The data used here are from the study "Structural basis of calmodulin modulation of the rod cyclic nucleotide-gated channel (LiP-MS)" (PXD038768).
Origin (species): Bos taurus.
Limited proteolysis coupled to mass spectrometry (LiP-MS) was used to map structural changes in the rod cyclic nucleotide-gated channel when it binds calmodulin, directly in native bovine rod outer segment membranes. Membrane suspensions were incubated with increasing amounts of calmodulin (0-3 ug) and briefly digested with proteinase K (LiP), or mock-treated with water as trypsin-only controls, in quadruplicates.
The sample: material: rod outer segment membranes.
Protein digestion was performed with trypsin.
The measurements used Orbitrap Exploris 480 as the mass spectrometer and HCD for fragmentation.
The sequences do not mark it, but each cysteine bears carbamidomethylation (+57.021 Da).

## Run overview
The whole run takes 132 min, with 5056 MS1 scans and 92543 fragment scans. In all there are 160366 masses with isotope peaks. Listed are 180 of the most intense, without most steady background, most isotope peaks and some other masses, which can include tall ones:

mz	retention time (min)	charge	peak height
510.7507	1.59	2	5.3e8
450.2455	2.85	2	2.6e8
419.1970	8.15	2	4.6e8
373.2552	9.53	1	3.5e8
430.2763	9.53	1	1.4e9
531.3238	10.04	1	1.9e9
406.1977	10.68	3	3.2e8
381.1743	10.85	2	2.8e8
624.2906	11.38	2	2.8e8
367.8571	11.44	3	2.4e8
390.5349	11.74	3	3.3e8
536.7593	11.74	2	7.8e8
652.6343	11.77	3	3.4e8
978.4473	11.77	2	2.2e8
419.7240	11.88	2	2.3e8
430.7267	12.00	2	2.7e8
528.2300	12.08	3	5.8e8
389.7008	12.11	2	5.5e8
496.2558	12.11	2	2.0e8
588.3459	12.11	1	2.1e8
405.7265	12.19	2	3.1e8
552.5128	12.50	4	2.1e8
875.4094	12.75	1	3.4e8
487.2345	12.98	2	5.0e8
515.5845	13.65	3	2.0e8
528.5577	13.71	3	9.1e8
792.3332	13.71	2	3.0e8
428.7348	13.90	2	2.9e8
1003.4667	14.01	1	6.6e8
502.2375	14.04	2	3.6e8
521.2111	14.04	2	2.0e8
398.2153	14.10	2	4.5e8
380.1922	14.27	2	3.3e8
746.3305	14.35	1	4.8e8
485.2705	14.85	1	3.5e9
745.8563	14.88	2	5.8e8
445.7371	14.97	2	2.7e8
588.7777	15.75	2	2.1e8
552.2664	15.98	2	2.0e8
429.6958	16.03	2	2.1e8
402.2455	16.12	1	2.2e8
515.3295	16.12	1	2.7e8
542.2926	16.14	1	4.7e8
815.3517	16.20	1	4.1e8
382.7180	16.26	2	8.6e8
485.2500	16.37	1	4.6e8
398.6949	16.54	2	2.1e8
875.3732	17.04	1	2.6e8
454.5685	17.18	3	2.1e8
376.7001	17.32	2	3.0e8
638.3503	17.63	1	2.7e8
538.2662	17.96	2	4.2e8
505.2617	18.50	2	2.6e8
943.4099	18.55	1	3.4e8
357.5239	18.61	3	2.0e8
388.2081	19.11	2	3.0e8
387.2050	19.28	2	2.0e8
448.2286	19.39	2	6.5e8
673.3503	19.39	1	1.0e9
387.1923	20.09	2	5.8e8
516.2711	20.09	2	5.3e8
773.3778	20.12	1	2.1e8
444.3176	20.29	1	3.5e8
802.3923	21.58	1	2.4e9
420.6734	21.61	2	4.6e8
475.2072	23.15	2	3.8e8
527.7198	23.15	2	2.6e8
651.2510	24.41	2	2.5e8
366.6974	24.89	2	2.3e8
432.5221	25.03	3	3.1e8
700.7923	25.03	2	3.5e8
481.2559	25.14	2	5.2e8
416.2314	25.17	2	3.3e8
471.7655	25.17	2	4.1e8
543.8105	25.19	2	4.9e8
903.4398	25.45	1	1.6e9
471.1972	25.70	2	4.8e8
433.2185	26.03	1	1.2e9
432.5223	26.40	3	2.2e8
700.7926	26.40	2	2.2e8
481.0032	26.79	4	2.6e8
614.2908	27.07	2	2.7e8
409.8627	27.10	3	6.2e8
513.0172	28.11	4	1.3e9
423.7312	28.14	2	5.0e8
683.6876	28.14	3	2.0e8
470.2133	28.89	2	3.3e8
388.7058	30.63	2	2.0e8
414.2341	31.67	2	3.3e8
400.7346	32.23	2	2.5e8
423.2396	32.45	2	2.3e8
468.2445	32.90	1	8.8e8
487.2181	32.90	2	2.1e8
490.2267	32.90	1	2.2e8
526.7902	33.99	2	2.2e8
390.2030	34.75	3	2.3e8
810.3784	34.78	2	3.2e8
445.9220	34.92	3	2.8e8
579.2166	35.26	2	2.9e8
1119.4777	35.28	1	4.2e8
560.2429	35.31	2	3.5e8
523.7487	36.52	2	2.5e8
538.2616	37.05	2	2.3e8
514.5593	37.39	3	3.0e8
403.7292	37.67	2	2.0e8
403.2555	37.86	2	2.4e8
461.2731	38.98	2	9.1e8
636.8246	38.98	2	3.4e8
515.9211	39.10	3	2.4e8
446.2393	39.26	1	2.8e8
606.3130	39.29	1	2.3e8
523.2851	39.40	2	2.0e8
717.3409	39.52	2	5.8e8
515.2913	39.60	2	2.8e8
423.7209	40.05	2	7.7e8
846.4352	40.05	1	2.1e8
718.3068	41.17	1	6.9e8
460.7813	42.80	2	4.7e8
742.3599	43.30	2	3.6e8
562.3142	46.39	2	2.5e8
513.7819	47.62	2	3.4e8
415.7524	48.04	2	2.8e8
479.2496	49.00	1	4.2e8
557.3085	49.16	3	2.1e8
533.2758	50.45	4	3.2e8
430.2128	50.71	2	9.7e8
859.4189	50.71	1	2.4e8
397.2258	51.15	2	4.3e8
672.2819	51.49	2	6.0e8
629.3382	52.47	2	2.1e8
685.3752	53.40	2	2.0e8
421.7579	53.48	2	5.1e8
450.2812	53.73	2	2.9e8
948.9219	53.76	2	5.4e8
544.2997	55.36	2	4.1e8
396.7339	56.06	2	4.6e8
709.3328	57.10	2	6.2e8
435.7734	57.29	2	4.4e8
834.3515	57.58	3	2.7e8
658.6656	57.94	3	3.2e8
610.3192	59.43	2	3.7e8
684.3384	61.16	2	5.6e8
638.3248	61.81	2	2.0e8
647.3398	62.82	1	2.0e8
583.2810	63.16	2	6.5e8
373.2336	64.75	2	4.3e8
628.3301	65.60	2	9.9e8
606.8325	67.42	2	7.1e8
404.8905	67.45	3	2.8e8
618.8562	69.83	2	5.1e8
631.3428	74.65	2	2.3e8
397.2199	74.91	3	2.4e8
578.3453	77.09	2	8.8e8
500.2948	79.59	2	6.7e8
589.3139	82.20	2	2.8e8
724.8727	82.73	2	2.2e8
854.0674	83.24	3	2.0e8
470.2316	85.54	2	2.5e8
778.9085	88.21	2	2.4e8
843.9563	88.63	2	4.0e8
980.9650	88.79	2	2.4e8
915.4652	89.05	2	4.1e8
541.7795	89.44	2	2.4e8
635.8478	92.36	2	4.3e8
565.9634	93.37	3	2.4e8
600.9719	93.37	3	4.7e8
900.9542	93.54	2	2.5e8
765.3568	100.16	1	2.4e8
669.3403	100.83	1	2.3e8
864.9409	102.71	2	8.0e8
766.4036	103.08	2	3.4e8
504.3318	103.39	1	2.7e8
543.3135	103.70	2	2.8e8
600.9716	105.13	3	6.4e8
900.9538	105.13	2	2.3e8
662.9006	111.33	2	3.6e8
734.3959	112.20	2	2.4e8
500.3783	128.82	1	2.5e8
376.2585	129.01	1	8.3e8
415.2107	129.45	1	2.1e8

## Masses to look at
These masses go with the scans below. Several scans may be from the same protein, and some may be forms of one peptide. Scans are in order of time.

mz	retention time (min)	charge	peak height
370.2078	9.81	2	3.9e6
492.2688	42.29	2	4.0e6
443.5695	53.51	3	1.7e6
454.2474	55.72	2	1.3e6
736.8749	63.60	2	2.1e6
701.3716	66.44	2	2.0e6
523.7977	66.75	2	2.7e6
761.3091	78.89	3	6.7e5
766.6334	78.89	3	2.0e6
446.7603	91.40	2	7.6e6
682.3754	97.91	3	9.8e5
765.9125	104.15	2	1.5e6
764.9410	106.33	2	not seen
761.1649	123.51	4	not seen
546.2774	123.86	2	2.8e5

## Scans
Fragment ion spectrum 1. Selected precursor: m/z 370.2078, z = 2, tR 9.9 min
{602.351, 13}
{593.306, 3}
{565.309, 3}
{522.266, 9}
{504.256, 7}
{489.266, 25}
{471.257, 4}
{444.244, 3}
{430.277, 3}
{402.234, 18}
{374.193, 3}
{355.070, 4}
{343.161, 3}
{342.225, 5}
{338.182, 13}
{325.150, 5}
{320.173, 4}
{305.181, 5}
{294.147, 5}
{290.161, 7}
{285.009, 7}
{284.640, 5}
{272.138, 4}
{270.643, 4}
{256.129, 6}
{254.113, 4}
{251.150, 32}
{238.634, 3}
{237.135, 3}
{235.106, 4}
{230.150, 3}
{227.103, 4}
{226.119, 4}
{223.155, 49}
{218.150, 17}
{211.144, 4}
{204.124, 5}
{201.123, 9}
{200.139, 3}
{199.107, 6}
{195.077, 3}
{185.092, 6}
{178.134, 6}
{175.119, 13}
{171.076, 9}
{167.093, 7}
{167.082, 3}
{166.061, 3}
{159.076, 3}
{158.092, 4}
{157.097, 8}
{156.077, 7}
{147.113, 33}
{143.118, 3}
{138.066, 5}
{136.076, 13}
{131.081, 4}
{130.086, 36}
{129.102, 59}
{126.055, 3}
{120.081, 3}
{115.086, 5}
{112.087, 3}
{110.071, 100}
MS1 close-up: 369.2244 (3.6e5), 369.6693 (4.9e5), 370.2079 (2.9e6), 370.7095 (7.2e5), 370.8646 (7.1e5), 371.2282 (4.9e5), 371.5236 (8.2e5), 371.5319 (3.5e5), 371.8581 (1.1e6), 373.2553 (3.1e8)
Candidates, best first: {"HISPSAK": "near certain, 99%"}
Protein: Neuronal growth regulator 1 (NEGR1, A0A3Q1MKY1)
Explained peaks: {"110.071": "H immonium", "129.102": "y1-H2O", "130.086": "y1-NH3", "131.081": "int SA-CO", "147.113": "y1", "157.097": "int SP-CO", "159.076": "int SA", "167.082": "int SP-H2O", "185.092": "int SP", "200.139": "y2-H2O", "201.123": "y2-NH3", "218.150": "y2", "223.155": "a2", "251.150": "b2", "256.129": "int PSA", "305.181": "y3", "320.173": "b3-H2O", "338.182": "b3", "343.161": "int SPSA", "402.234": "y4", "471.257": "y5-H2O", "489.266": "y5", "504.256": "b5-H2O", "522.266": "b5", "565.309": "a6", "593.306": "b6", "602.351": "y6"}

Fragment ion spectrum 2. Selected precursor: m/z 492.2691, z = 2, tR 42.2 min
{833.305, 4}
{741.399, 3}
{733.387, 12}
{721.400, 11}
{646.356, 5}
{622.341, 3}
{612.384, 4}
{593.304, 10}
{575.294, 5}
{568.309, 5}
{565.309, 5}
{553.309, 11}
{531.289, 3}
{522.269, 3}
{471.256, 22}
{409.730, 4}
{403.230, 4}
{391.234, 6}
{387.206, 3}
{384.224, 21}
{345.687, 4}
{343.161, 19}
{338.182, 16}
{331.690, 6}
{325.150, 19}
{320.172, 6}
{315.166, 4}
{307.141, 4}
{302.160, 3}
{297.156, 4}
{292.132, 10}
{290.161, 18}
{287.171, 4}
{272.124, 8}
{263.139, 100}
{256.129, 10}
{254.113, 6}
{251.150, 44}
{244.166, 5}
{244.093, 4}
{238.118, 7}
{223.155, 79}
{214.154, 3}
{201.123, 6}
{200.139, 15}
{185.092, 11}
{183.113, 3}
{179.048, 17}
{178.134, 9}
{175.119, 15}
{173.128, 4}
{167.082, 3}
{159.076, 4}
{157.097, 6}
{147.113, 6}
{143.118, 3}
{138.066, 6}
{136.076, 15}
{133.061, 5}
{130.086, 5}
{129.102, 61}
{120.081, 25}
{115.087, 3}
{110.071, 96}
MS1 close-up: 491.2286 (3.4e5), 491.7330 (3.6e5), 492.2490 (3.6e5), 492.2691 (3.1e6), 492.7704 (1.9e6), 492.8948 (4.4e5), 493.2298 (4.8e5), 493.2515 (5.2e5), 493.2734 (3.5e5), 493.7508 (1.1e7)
Compared with scan 1, the neutral mass is about 244.12 Da heavier. The peaks in common include scan 1's b2, b3, b5 and b6. Shifted by that mass: that scan's y1 to 391.234 (y3 here), y4 to 646.356 (y6 here), y5 to 733.387 (y7 here).
Candidates, best first: {"HISPSAKPF": "near certain, 98%"}
Protein: Neuronal growth regulator 1 (NEGR1, A0A3Q1MKY1)
Explained peaks: {"110.071": "H immonium", "120.081": "F immonium", "157.097": "int SP-CO", "159.076": "int SA", "167.082": "int SP-H2O", "173.128": "int IS-CO", "183.113": "int IS-H2O", "185.092": "int SP", "200.139": "int AK", "201.123": "int IS", "223.155": "a2", "238.118": "int PSA-H2O", "251.150": "b2", "254.113": "int SPS-H2O", "256.129": "int PSA", "263.139": "y2", "272.124": "int SPS", "287.171": "int SAK", "297.156": "b6 2+", "315.166": "y6-NH3 2+", "320.172": "b3-H2O", "338.182": "b3", "343.161": "int SPSA", "384.224": "int PSAK", "391.234": "y3", "409.730": "b8 2+", "522.269": "b5", "531.289": "y5-H2O", "565.309": "a6", "575.294": "b6-H2O", "593.304": "b6", "646.356": "y6", "721.400": "b7", "733.387": "y7"}

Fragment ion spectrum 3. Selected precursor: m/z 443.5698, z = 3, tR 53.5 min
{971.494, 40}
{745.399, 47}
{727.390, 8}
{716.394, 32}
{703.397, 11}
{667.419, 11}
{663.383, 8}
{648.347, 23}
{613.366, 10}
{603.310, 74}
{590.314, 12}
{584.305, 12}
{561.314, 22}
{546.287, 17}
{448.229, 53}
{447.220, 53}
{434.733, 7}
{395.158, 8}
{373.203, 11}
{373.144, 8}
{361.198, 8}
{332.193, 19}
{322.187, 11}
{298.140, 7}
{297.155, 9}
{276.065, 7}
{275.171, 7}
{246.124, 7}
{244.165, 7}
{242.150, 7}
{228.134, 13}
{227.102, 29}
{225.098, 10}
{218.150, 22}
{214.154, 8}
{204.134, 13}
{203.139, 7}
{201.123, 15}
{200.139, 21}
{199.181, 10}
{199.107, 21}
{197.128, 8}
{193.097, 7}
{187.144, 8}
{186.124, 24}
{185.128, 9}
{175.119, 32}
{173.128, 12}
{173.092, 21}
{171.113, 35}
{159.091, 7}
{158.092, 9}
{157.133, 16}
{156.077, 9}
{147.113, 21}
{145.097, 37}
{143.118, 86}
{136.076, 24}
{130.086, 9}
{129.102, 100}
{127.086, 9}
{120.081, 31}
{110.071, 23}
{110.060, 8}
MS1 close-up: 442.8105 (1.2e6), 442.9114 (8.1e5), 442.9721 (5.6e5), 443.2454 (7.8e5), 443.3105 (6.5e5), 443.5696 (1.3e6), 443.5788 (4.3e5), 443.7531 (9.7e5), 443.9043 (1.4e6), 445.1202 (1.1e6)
Candidates, best first: {"ATGKPEPSISWR": "near certain, 99%"}
Protein: Neuronal growth regulator 1 (NEGR1, A0A3Q1MKY1)
Explained peaks: {"145.097": "a2", "158.092": "y1-NH3", "159.091": "W immonium", "173.092": "b2", "175.119": "y1", "228.134": "b5 2+", "361.198": "y2", "373.203": "y6 2+", "448.229": "y3", "561.314": "y4", "584.305": "b6", "648.347": "y5", "727.390": "y6-H2O", "745.399": "y6", "971.494": "y8"}

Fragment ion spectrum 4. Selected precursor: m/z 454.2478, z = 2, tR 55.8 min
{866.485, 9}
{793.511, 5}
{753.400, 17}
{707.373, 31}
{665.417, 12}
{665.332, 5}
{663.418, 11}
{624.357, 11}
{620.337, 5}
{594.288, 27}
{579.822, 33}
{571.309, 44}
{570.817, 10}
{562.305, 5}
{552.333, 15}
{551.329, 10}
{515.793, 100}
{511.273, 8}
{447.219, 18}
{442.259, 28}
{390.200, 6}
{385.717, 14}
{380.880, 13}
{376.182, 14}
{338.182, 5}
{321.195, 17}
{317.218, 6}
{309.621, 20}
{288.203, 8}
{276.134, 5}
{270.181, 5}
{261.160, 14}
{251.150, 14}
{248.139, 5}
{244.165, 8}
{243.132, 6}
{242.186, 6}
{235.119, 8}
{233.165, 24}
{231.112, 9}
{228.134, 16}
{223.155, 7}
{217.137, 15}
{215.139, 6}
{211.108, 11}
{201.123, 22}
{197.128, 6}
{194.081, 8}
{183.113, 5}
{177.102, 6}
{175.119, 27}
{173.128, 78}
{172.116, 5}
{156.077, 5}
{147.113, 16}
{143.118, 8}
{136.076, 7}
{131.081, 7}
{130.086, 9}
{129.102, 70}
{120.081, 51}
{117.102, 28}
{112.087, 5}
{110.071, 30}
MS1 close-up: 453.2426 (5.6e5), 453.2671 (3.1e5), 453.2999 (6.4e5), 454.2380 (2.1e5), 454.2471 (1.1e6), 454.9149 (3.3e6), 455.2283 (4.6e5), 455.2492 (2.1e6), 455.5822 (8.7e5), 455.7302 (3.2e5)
Candidates, best first: {"SIIFAGGDK": "near certain, 99%"}
Protein: Neuronal growth regulator 1 (NEGR1, A0A3Q1MKY1)
Explained peaks: {"120.081": "F immonium", "129.102": "y1-H2O", "130.086": "y1-NH3", "147.113": "y1", "173.128": "a2", "183.113": "b2-H2O", "201.123": "b2", "276.134": "int FAG", "376.182": "y4", "447.219": "y5", "594.288": "y6", "707.373": "y7"}

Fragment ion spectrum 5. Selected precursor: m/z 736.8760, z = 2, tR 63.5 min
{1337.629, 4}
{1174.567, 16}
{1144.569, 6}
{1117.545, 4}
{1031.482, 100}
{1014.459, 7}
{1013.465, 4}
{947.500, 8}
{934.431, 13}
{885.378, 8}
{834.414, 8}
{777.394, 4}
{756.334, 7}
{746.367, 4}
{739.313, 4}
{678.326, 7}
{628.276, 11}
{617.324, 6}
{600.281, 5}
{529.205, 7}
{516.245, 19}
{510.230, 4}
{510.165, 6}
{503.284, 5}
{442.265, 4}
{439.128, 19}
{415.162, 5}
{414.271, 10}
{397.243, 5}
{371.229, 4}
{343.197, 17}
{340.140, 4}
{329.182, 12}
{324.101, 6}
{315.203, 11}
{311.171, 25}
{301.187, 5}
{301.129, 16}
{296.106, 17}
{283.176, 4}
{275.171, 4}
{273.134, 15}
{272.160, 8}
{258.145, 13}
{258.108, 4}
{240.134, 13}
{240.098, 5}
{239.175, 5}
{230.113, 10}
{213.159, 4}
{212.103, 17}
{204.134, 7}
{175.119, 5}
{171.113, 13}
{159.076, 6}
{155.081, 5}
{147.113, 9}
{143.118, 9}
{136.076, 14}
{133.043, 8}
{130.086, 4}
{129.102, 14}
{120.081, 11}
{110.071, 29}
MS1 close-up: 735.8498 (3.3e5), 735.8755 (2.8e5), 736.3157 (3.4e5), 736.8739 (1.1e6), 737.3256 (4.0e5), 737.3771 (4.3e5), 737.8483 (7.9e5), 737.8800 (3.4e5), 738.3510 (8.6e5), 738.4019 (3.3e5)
Candidates, best first: {"VASALPGMENVQEK": "near certain, 99%"}
Protein: Ras-related protein Rab-6B (RAB6B, A6QR46)
Explained peaks: {"129.102": "y1-H2O", "130.086": "y1-NH3", "143.118": "a2", "147.113": "y1", "155.081": "int PG", "159.076": "int AS", "171.113": "b2", "212.103": "int ASA-H2O", "230.113": "int ASA", "240.098": "int QE-H2O", "240.134": "b3-H2O", "258.108": "int QE", "258.145": "b3", "272.160": "int SAL", "301.187": "a4", "311.171": "b4-H2O", "329.182": "b4", "343.197": "int ASAL", "414.271": "a5", "415.162": "int PGME", "442.265": "b5", "503.284": "y4", "516.245": "y9 2+", "529.205": "int PGMEN", "617.324": "y5", "628.276": "int PGMENV", "746.367": "y6", "934.431": "y8", "1013.465": "y9-H2O", "1014.459": "y9-NH3", "1031.482": "y9", "1144.569": "y10"}
Another precursor seems to contribute: HYGPGWVSMANAGK (2+, m/z 737.85): y2 204.134, y3 275.171, b2 301.129, y7 678.326, y8 777.394, y11 1117.545, y12 1174.567, y13 1337.629

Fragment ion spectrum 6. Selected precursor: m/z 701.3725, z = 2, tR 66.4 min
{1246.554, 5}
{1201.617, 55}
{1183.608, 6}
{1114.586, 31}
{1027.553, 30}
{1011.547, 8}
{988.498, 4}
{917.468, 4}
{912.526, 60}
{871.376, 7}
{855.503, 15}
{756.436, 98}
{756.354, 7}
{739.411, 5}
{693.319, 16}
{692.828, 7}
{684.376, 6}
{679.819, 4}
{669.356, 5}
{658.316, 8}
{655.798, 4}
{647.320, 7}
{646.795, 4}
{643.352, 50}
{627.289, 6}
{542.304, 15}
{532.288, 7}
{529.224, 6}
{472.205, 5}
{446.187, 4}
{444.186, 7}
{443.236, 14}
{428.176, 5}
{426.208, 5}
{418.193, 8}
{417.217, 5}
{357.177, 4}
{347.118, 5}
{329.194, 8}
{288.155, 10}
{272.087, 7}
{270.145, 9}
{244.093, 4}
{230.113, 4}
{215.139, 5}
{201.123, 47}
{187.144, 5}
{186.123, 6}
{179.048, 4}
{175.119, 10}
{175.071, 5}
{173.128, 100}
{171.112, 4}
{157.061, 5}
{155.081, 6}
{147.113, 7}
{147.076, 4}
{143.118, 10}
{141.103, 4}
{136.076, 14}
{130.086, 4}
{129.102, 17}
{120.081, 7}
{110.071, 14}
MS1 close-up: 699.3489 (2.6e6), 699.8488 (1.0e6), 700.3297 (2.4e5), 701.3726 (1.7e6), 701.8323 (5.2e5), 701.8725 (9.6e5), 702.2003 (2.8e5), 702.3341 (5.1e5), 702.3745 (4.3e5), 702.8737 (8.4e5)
Candidates, best first: {"SLSSDGVLTVNGPR": "near certain, 99%"}
Protein: Alpha-crystallin B chain (CRYAB, P02510)
Explained peaks: {"147.076": "int SS-CO", "155.081": "int GP", "157.061": "int SS-H2O", "173.128": "a2", "175.071": "int SS", "175.119": "y1", "187.144": "int LT-CO", "201.123": "b2", "215.139": "int LT", "270.145": "b3-H2O", "288.155": "b3", "329.194": "y3", "347.118": "int SSDG", "357.177": "b4-H2O", "426.208": "y4-NH3", "443.236": "y4", "472.205": "b5-H2O", "529.224": "b6-H2O", "542.304": "y5", "643.352": "y6", "739.411": "y7-NH3", "756.436": "y7", "855.503": "y8", "912.526": "y9", "1027.553": "y10", "1114.586": "y11", "1183.608": "y12-H2O", "1201.617": "y12"}

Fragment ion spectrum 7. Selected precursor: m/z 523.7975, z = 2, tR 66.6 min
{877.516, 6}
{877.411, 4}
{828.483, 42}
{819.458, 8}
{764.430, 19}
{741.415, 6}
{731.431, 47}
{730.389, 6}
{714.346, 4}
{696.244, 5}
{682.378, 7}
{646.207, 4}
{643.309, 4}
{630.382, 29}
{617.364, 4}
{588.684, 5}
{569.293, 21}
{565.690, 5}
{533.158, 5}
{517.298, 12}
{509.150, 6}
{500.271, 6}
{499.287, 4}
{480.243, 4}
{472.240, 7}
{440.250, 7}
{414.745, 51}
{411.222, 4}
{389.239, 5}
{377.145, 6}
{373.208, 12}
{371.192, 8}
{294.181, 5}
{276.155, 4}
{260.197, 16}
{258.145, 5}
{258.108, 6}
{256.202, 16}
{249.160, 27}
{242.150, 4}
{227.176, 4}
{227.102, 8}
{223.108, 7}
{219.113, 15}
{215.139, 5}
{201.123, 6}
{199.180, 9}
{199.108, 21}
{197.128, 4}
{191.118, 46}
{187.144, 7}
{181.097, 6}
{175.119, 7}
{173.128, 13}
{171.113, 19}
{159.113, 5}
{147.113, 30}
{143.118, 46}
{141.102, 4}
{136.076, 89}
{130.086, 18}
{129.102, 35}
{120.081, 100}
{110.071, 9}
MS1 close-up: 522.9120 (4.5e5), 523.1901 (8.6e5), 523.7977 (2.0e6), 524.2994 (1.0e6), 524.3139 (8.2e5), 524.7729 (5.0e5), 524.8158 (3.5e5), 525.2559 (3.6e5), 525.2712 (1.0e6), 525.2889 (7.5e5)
Candidates, best first: {"FAPTIQEIK": "near certain, 99%"}
Protein: Neuronal growth regulator 1 (NEGR1, A0A3Q1MKY1)
Explained peaks: {"120.081": "F immonium", "129.102": "y1-H2O", "130.086": "y1-NH3", "147.113": "y1", "171.113": "int PT-CO", "181.097": "int PT-H2O", "187.144": "int TI-CO", "191.118": "a2", "197.128": "int TI-H2O", "199.108": "int PT", "215.139": "int TI", "219.113": "b2", "242.150": "int IQ", "258.108": "int QE", "260.197": "y2", "371.192": "int IQE", "389.239": "y3", "414.745": "y7 2+", "440.250": "int PTIQ", "472.240": "int TIQE", "499.287": "y4-H2O", "500.271": "y4-NH3", "517.298": "y4", "569.293": "int PTIQE", "630.382": "y5", "682.378": "int PTIQEI", "731.431": "y6", "828.483": "y7"}

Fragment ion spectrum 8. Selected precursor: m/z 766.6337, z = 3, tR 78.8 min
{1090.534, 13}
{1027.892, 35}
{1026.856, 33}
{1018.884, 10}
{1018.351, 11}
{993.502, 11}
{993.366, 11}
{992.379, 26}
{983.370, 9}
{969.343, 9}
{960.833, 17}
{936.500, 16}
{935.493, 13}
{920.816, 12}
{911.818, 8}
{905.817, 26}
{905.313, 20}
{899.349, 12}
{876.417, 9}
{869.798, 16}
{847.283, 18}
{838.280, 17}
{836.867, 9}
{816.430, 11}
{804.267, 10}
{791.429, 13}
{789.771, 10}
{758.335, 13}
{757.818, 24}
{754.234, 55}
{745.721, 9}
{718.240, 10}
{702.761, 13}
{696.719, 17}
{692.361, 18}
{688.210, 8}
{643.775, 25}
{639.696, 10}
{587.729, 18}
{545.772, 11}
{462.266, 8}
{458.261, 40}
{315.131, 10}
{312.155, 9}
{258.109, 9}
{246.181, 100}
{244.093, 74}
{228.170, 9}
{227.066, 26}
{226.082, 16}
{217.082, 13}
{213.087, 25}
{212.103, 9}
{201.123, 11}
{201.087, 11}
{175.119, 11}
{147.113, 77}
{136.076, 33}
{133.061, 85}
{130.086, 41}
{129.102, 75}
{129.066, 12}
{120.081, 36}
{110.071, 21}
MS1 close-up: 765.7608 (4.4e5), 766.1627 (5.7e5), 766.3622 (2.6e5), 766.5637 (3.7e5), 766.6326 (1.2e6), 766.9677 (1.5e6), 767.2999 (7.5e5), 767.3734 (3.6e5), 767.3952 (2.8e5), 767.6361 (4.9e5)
Candidates, best first: {"DQAGEYECSAENDVSFPDVK and a potassium ion in place of a proton (+37.956 Da), position not fixed by the fragments": "toss-up, 40%", "something unlisted": "toss-up, 60%"}
Protein: Neuronal growth regulator 1 (NEGR1, A0A3Q1MKY1), if the peptide is right
Explained peaks: {"120.081": "F immonium", "129.066": "int AG", "129.102": "y1-H2O", "130.086": "y1-NH3", "136.076": "Y immonium", "147.113": "y1", "201.087": "int AE", "213.087": "int PD", "226.082": "b2-H2O", "227.066": "b2-NH3", "228.170": "y2-H2O", "244.093": "b2", "246.181": "y2", "258.109": "int AGE", "312.155": "int PDV", "315.131": "b3", "458.261": "y4", "692.361": "y6", "791.429": "y7", "899.349": "y15 2+", "992.379": "y17 2+"}

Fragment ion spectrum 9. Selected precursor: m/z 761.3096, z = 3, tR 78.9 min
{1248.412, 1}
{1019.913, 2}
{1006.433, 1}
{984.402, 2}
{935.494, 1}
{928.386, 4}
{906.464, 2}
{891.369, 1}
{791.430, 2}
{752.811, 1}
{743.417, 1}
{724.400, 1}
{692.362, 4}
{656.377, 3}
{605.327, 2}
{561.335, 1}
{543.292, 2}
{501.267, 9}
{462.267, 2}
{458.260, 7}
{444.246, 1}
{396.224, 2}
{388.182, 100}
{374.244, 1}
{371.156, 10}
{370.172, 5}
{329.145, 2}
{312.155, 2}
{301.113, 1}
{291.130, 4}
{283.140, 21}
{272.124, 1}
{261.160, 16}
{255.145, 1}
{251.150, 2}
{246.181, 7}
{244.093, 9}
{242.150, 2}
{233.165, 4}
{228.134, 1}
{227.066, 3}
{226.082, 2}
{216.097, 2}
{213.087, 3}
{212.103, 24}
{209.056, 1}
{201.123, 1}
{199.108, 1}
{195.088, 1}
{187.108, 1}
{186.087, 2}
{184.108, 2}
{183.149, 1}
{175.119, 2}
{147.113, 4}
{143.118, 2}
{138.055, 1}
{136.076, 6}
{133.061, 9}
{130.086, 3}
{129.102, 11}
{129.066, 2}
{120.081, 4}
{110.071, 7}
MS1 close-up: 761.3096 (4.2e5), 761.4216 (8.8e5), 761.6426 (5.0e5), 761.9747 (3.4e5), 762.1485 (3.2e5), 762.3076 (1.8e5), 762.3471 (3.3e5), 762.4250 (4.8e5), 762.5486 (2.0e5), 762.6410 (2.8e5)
Candidates, best first: {"DQAGEYECSAENDVSFPDVK with a sodium ion in place of a proton (+21.982 Da); the site is not settled": "very likely, 90%"}
Protein: Neuronal growth regulator 1 (NEGR1, A0A3Q1MKY1)
Explained peaks: {"120.081": "F immonium", "129.102": "y1-H2O", "130.086": "y1-NH3", "136.076": "Y immonium", "147.113": "y1", "216.097": "a2", "226.082": "b2-H2O", "227.066": "b2-NH3", "244.093": "b2", "246.181": "y2", "458.260": "y4", "605.327": "y5", "692.362": "y6", "791.430": "y7", "891.369": "y15 2+", "906.464": "y8", "984.402": "y17 2+", "1019.913": "y18 2+"}

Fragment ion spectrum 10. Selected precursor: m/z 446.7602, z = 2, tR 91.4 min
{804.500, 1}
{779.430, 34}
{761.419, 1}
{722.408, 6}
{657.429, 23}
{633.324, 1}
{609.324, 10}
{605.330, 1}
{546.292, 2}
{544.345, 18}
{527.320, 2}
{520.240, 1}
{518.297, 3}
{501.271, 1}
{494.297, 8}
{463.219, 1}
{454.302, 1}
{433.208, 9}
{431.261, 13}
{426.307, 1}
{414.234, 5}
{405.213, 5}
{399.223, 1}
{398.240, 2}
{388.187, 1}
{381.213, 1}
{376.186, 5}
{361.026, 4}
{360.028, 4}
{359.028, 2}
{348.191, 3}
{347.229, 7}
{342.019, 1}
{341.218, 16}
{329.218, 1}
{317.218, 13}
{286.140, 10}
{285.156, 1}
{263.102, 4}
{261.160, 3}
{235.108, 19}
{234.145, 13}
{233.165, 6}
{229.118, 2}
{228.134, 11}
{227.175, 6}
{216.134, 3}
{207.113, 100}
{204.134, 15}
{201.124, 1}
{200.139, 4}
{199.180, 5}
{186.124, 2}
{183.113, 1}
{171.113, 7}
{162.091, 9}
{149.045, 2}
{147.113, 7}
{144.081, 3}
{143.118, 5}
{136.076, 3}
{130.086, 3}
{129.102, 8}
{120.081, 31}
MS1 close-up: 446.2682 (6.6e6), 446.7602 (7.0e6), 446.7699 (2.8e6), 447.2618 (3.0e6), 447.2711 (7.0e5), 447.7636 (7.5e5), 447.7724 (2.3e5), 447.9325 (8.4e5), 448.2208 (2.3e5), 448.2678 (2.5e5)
Candidates, best first: {"IGIDFLSK": "near certain, 99%"}
Protein: Ras-related protein Rab-6B (RAB6B, A6QR46)
Explained peaks: {"120.081": "F immonium", "129.102": "y1-H2O", "130.086": "y1-NH3", "143.118": "a2", "147.113": "y1", "171.113": "b2", "216.134": "y2-H2O", "234.145": "y2", "286.140": "int GID", "329.218": "y3-H2O", "347.229": "y3", "348.191": "int FLS", "376.186": "int IDF", "381.213": "b4-H2O", "399.223": "b4", "433.208": "int GIDF", "463.219": "int DFLS", "494.297": "y4", "518.297": "a5", "546.292": "b5", "609.324": "y5", "722.408": "y6", "761.419": "y7-H2O", "779.430": "y7"}

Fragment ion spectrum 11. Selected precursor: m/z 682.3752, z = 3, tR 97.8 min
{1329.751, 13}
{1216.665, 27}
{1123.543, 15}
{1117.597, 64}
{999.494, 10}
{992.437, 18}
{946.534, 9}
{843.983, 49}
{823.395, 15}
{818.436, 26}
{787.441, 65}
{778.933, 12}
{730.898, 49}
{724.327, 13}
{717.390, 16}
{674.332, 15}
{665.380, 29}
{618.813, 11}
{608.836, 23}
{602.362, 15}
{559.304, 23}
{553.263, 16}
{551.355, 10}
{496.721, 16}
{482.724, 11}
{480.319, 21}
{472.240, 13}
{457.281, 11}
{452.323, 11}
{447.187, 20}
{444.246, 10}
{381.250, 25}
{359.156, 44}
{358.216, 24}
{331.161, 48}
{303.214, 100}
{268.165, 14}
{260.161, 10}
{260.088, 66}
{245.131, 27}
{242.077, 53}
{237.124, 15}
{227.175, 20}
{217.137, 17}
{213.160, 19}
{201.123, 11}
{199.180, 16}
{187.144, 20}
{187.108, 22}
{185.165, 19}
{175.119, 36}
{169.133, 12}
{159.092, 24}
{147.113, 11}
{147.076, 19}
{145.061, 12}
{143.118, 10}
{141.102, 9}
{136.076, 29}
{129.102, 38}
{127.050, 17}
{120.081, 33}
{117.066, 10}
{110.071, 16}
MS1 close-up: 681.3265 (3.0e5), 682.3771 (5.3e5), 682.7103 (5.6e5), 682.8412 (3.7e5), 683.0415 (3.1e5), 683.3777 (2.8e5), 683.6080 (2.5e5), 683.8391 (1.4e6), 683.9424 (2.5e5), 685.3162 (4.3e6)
Candidates, best first: {"GSDVIIMLVGNKTDLADKR": "near certain, 99%"}
Protein: Ras-related protein Rab-6B (RAB6B, A6QR46)
Explained peaks: {"117.066": "a2", "127.050": "b2-H2O", "145.061": "b2", "175.119": "y1", "185.165": "int VI-CO", "199.180": "int II-CO", "213.160": "int VI", "217.137": "int IM-CO", "227.175": "int II", "242.077": "b3-H2O", "245.131": "int IM", "260.088": "b3", "303.214": "y2", "331.161": "a4", "358.216": "int IIM", "359.156": "b4", "444.246": "a5", "472.240": "b5", "559.304": "y10 2+", "602.362": "y5", "608.836": "y11 2+", "665.380": "y12 2+", "717.390": "y6", "730.898": "y13 2+", "787.441": "y14 2+", "818.436": "y7", "843.983": "y15 2+", "946.534": "y8", "1117.597": "y10", "1216.665": "y11", "1329.751": "y12"}

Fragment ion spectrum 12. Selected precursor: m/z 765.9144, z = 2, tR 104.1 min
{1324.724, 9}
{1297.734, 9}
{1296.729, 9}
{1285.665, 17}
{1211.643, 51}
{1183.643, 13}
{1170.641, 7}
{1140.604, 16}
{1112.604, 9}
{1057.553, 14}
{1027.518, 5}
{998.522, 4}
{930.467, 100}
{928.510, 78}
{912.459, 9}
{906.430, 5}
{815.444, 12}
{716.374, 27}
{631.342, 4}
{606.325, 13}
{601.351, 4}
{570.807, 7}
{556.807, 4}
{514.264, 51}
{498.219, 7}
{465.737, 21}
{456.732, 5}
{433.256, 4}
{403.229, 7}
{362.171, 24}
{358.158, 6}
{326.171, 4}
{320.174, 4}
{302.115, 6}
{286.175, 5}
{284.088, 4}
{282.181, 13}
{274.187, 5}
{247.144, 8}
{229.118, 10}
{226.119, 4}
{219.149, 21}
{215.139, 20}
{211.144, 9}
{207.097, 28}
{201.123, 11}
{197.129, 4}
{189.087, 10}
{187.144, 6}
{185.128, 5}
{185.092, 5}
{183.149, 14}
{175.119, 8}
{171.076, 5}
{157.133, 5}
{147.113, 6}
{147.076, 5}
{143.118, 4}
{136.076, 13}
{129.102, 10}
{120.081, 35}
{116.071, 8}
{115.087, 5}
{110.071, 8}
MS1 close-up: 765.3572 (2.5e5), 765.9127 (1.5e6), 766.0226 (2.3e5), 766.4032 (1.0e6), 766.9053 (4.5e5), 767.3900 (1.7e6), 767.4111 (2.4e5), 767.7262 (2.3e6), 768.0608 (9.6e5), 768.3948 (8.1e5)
Candidates, best first: {"YRIPADVDPLAITS": "near certain, 99%"}
Protein: Alpha-crystallin B chain (CRYAB, P02510)
Explained peaks: {"136.076": "Y immonium", "157.133": "int LA-CO", "183.149": "int IP-CO", "185.128": "int LA", "187.144": "int IT-CO", "189.087": "y2-H2O", "197.129": "int IT-H2O", "207.097": "y2", "211.144": "int IP", "215.139": "int IT", "282.181": "int IPA", "286.175": "int AIT", "320.174": "b2", "326.171": "int DPL", "433.256": "b3", "456.732": "b8-H2O 2+", "465.737": "b8 2+", "498.219": "int PADVD", "514.264": "b9 2+", "570.807": "b10 2+", "601.351": "b5", "606.325": "b11 2+", "716.374": "b6", "815.444": "b7", "912.459": "b8-H2O", "930.467": "b8", "1027.518": "b9", "1112.604": "a10", "1140.604": "b10", "1183.643": "a11", "1211.643": "b11", "1296.729": "a12", "1297.734": "a12 isotope", "1324.724": "b12"}

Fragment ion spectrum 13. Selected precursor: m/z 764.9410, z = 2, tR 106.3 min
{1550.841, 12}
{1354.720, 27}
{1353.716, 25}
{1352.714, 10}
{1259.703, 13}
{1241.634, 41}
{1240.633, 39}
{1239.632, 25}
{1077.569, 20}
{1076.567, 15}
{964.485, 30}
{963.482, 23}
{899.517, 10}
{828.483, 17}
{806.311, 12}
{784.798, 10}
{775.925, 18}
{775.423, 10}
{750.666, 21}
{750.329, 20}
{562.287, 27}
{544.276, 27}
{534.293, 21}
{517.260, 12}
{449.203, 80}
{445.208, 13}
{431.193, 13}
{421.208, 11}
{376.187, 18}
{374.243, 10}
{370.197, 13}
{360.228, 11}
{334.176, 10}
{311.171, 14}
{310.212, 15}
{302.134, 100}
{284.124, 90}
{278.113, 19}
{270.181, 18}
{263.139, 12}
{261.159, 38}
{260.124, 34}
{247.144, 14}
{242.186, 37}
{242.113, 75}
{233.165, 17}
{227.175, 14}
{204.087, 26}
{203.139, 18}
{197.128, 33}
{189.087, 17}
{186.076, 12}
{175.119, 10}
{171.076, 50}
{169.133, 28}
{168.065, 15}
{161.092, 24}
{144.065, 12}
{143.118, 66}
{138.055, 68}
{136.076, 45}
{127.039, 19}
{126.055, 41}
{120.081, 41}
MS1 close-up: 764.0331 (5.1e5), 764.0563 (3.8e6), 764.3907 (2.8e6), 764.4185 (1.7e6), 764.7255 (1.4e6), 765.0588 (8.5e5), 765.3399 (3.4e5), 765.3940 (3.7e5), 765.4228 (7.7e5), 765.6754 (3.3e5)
Candidates, best first: no confident match

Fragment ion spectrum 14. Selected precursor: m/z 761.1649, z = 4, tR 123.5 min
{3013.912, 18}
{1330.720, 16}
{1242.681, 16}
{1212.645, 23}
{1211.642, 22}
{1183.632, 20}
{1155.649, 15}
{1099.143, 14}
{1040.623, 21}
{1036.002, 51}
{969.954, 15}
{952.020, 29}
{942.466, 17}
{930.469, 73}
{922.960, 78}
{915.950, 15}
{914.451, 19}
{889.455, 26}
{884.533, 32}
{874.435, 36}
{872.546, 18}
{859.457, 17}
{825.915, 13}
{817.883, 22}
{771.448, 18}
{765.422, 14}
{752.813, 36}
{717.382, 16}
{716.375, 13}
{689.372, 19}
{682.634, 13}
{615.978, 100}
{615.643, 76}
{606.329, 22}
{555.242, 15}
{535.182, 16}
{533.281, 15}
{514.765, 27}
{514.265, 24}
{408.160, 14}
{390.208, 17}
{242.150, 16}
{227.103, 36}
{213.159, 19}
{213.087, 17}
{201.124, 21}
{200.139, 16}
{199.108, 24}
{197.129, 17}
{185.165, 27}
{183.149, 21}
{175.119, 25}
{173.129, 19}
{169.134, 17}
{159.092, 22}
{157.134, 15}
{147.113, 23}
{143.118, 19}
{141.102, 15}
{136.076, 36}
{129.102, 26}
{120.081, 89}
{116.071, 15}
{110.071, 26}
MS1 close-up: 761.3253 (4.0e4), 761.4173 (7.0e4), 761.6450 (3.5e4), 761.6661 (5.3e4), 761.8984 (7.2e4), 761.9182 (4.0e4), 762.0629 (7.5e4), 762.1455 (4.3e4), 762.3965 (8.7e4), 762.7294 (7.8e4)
Compared with scan 12, this peptide measures about 1510.82 Da heavier. The peaks in common include scan 12's b6, b8, b9 2+, b11 and b11 2+.
Candidates, best first: {"YRIPADVDPLAITSSLSSDGVLTVNGPRK": "very likely, 90%"}
Protein: Alpha-crystallin B chain (CRYAB, P02510)
Explained peaks: {"129.102": "y1-H2O", "136.076": "Y immonium", "147.113": "y1", "514.265": "b9 2+", "514.765": "b9 2+ isotope", "606.329": "b11 2+", "716.375": "b6", "765.422": "y15 2+", "771.448": "y7", "859.457": "y17 2+", "884.533": "y8", "930.469": "b8", "1040.623": "y10", "1155.649": "y11", "1211.642": "b11", "1212.645": "y24-NH3 2+", "1242.681": "y12"}

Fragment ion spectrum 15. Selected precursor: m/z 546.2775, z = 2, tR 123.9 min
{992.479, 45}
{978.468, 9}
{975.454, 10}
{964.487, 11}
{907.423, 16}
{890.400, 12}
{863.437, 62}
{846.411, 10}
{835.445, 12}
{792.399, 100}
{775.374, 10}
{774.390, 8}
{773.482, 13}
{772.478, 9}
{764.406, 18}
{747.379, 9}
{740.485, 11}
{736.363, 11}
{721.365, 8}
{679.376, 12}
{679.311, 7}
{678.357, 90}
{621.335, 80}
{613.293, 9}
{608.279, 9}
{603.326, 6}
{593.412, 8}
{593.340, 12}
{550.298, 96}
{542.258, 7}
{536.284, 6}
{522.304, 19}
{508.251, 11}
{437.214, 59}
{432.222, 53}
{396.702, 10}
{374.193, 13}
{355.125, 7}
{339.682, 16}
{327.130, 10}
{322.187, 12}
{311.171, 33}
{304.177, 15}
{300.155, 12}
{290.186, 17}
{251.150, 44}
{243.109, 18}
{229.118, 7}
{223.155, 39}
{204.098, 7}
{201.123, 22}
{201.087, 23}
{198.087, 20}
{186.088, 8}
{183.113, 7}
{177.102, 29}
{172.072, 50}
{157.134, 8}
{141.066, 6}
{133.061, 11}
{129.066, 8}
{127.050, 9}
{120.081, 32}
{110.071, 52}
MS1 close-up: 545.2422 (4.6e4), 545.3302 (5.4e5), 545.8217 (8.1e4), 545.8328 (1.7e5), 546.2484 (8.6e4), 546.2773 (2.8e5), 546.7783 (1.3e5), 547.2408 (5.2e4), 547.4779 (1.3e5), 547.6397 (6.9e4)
Candidates, best first: no peptide assigned

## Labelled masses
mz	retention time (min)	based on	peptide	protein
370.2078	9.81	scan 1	HISPSAK	NEGR1
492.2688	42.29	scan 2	HISPSAKPF	NEGR1
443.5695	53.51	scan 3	ATGKPEPSISWR	NEGR1
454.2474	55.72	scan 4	SIIFAGGDK	NEGR1
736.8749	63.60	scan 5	VASALPGMENVQEK	RAB6B
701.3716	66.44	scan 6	SLSSDGVLTVNGPR	CRYAB
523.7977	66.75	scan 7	FAPTIQEIK	NEGR1
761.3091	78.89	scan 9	DQAGEYECSAENDVSFPDVK plus a sodium ion in place of a proton (+21.982 Da), site not determined	NEGR1
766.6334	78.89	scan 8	DQAGEYECSAENDVSFPDVK with a potassium ion in place of a proton (+37.956 Da) (unlocalised) (only a guess)	NEGR1, if the peptide is right
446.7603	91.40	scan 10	IGIDFLSK	RAB6B
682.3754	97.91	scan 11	GSDVIIMLVGNKTDLADKR	RAB6B
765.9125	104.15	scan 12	YRIPADVDPLAITS	CRYAB
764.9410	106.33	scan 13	no label	-
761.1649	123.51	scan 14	YRIPADVDPLAITSSLSSDGVLTVNGPRK	CRYAB
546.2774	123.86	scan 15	no label	-

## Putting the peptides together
- Scans 1, 2, 3, 4, 7 and 9: 6 peptides of Neuronal growth regulator 1 (NEGR1, A0A3Q1MKY1). These scans cover residues 76-84, 162-182, 196-215 and 223-231 of its 354 residues. Scan 8 may belong here too.
- Scans 5, 10 and 11: 3 peptides of Ras-related protein Rab-6B (RAB6B, A6QR46). These scans cover residues 46-53, 116-134 and 170-183 of its 208 residues.
- Scans 6, 12 and 14: 3 peptides of Alpha-crystallin B chain (CRYAB, P02510). These scans cover residues 122-150 of its 175 residues.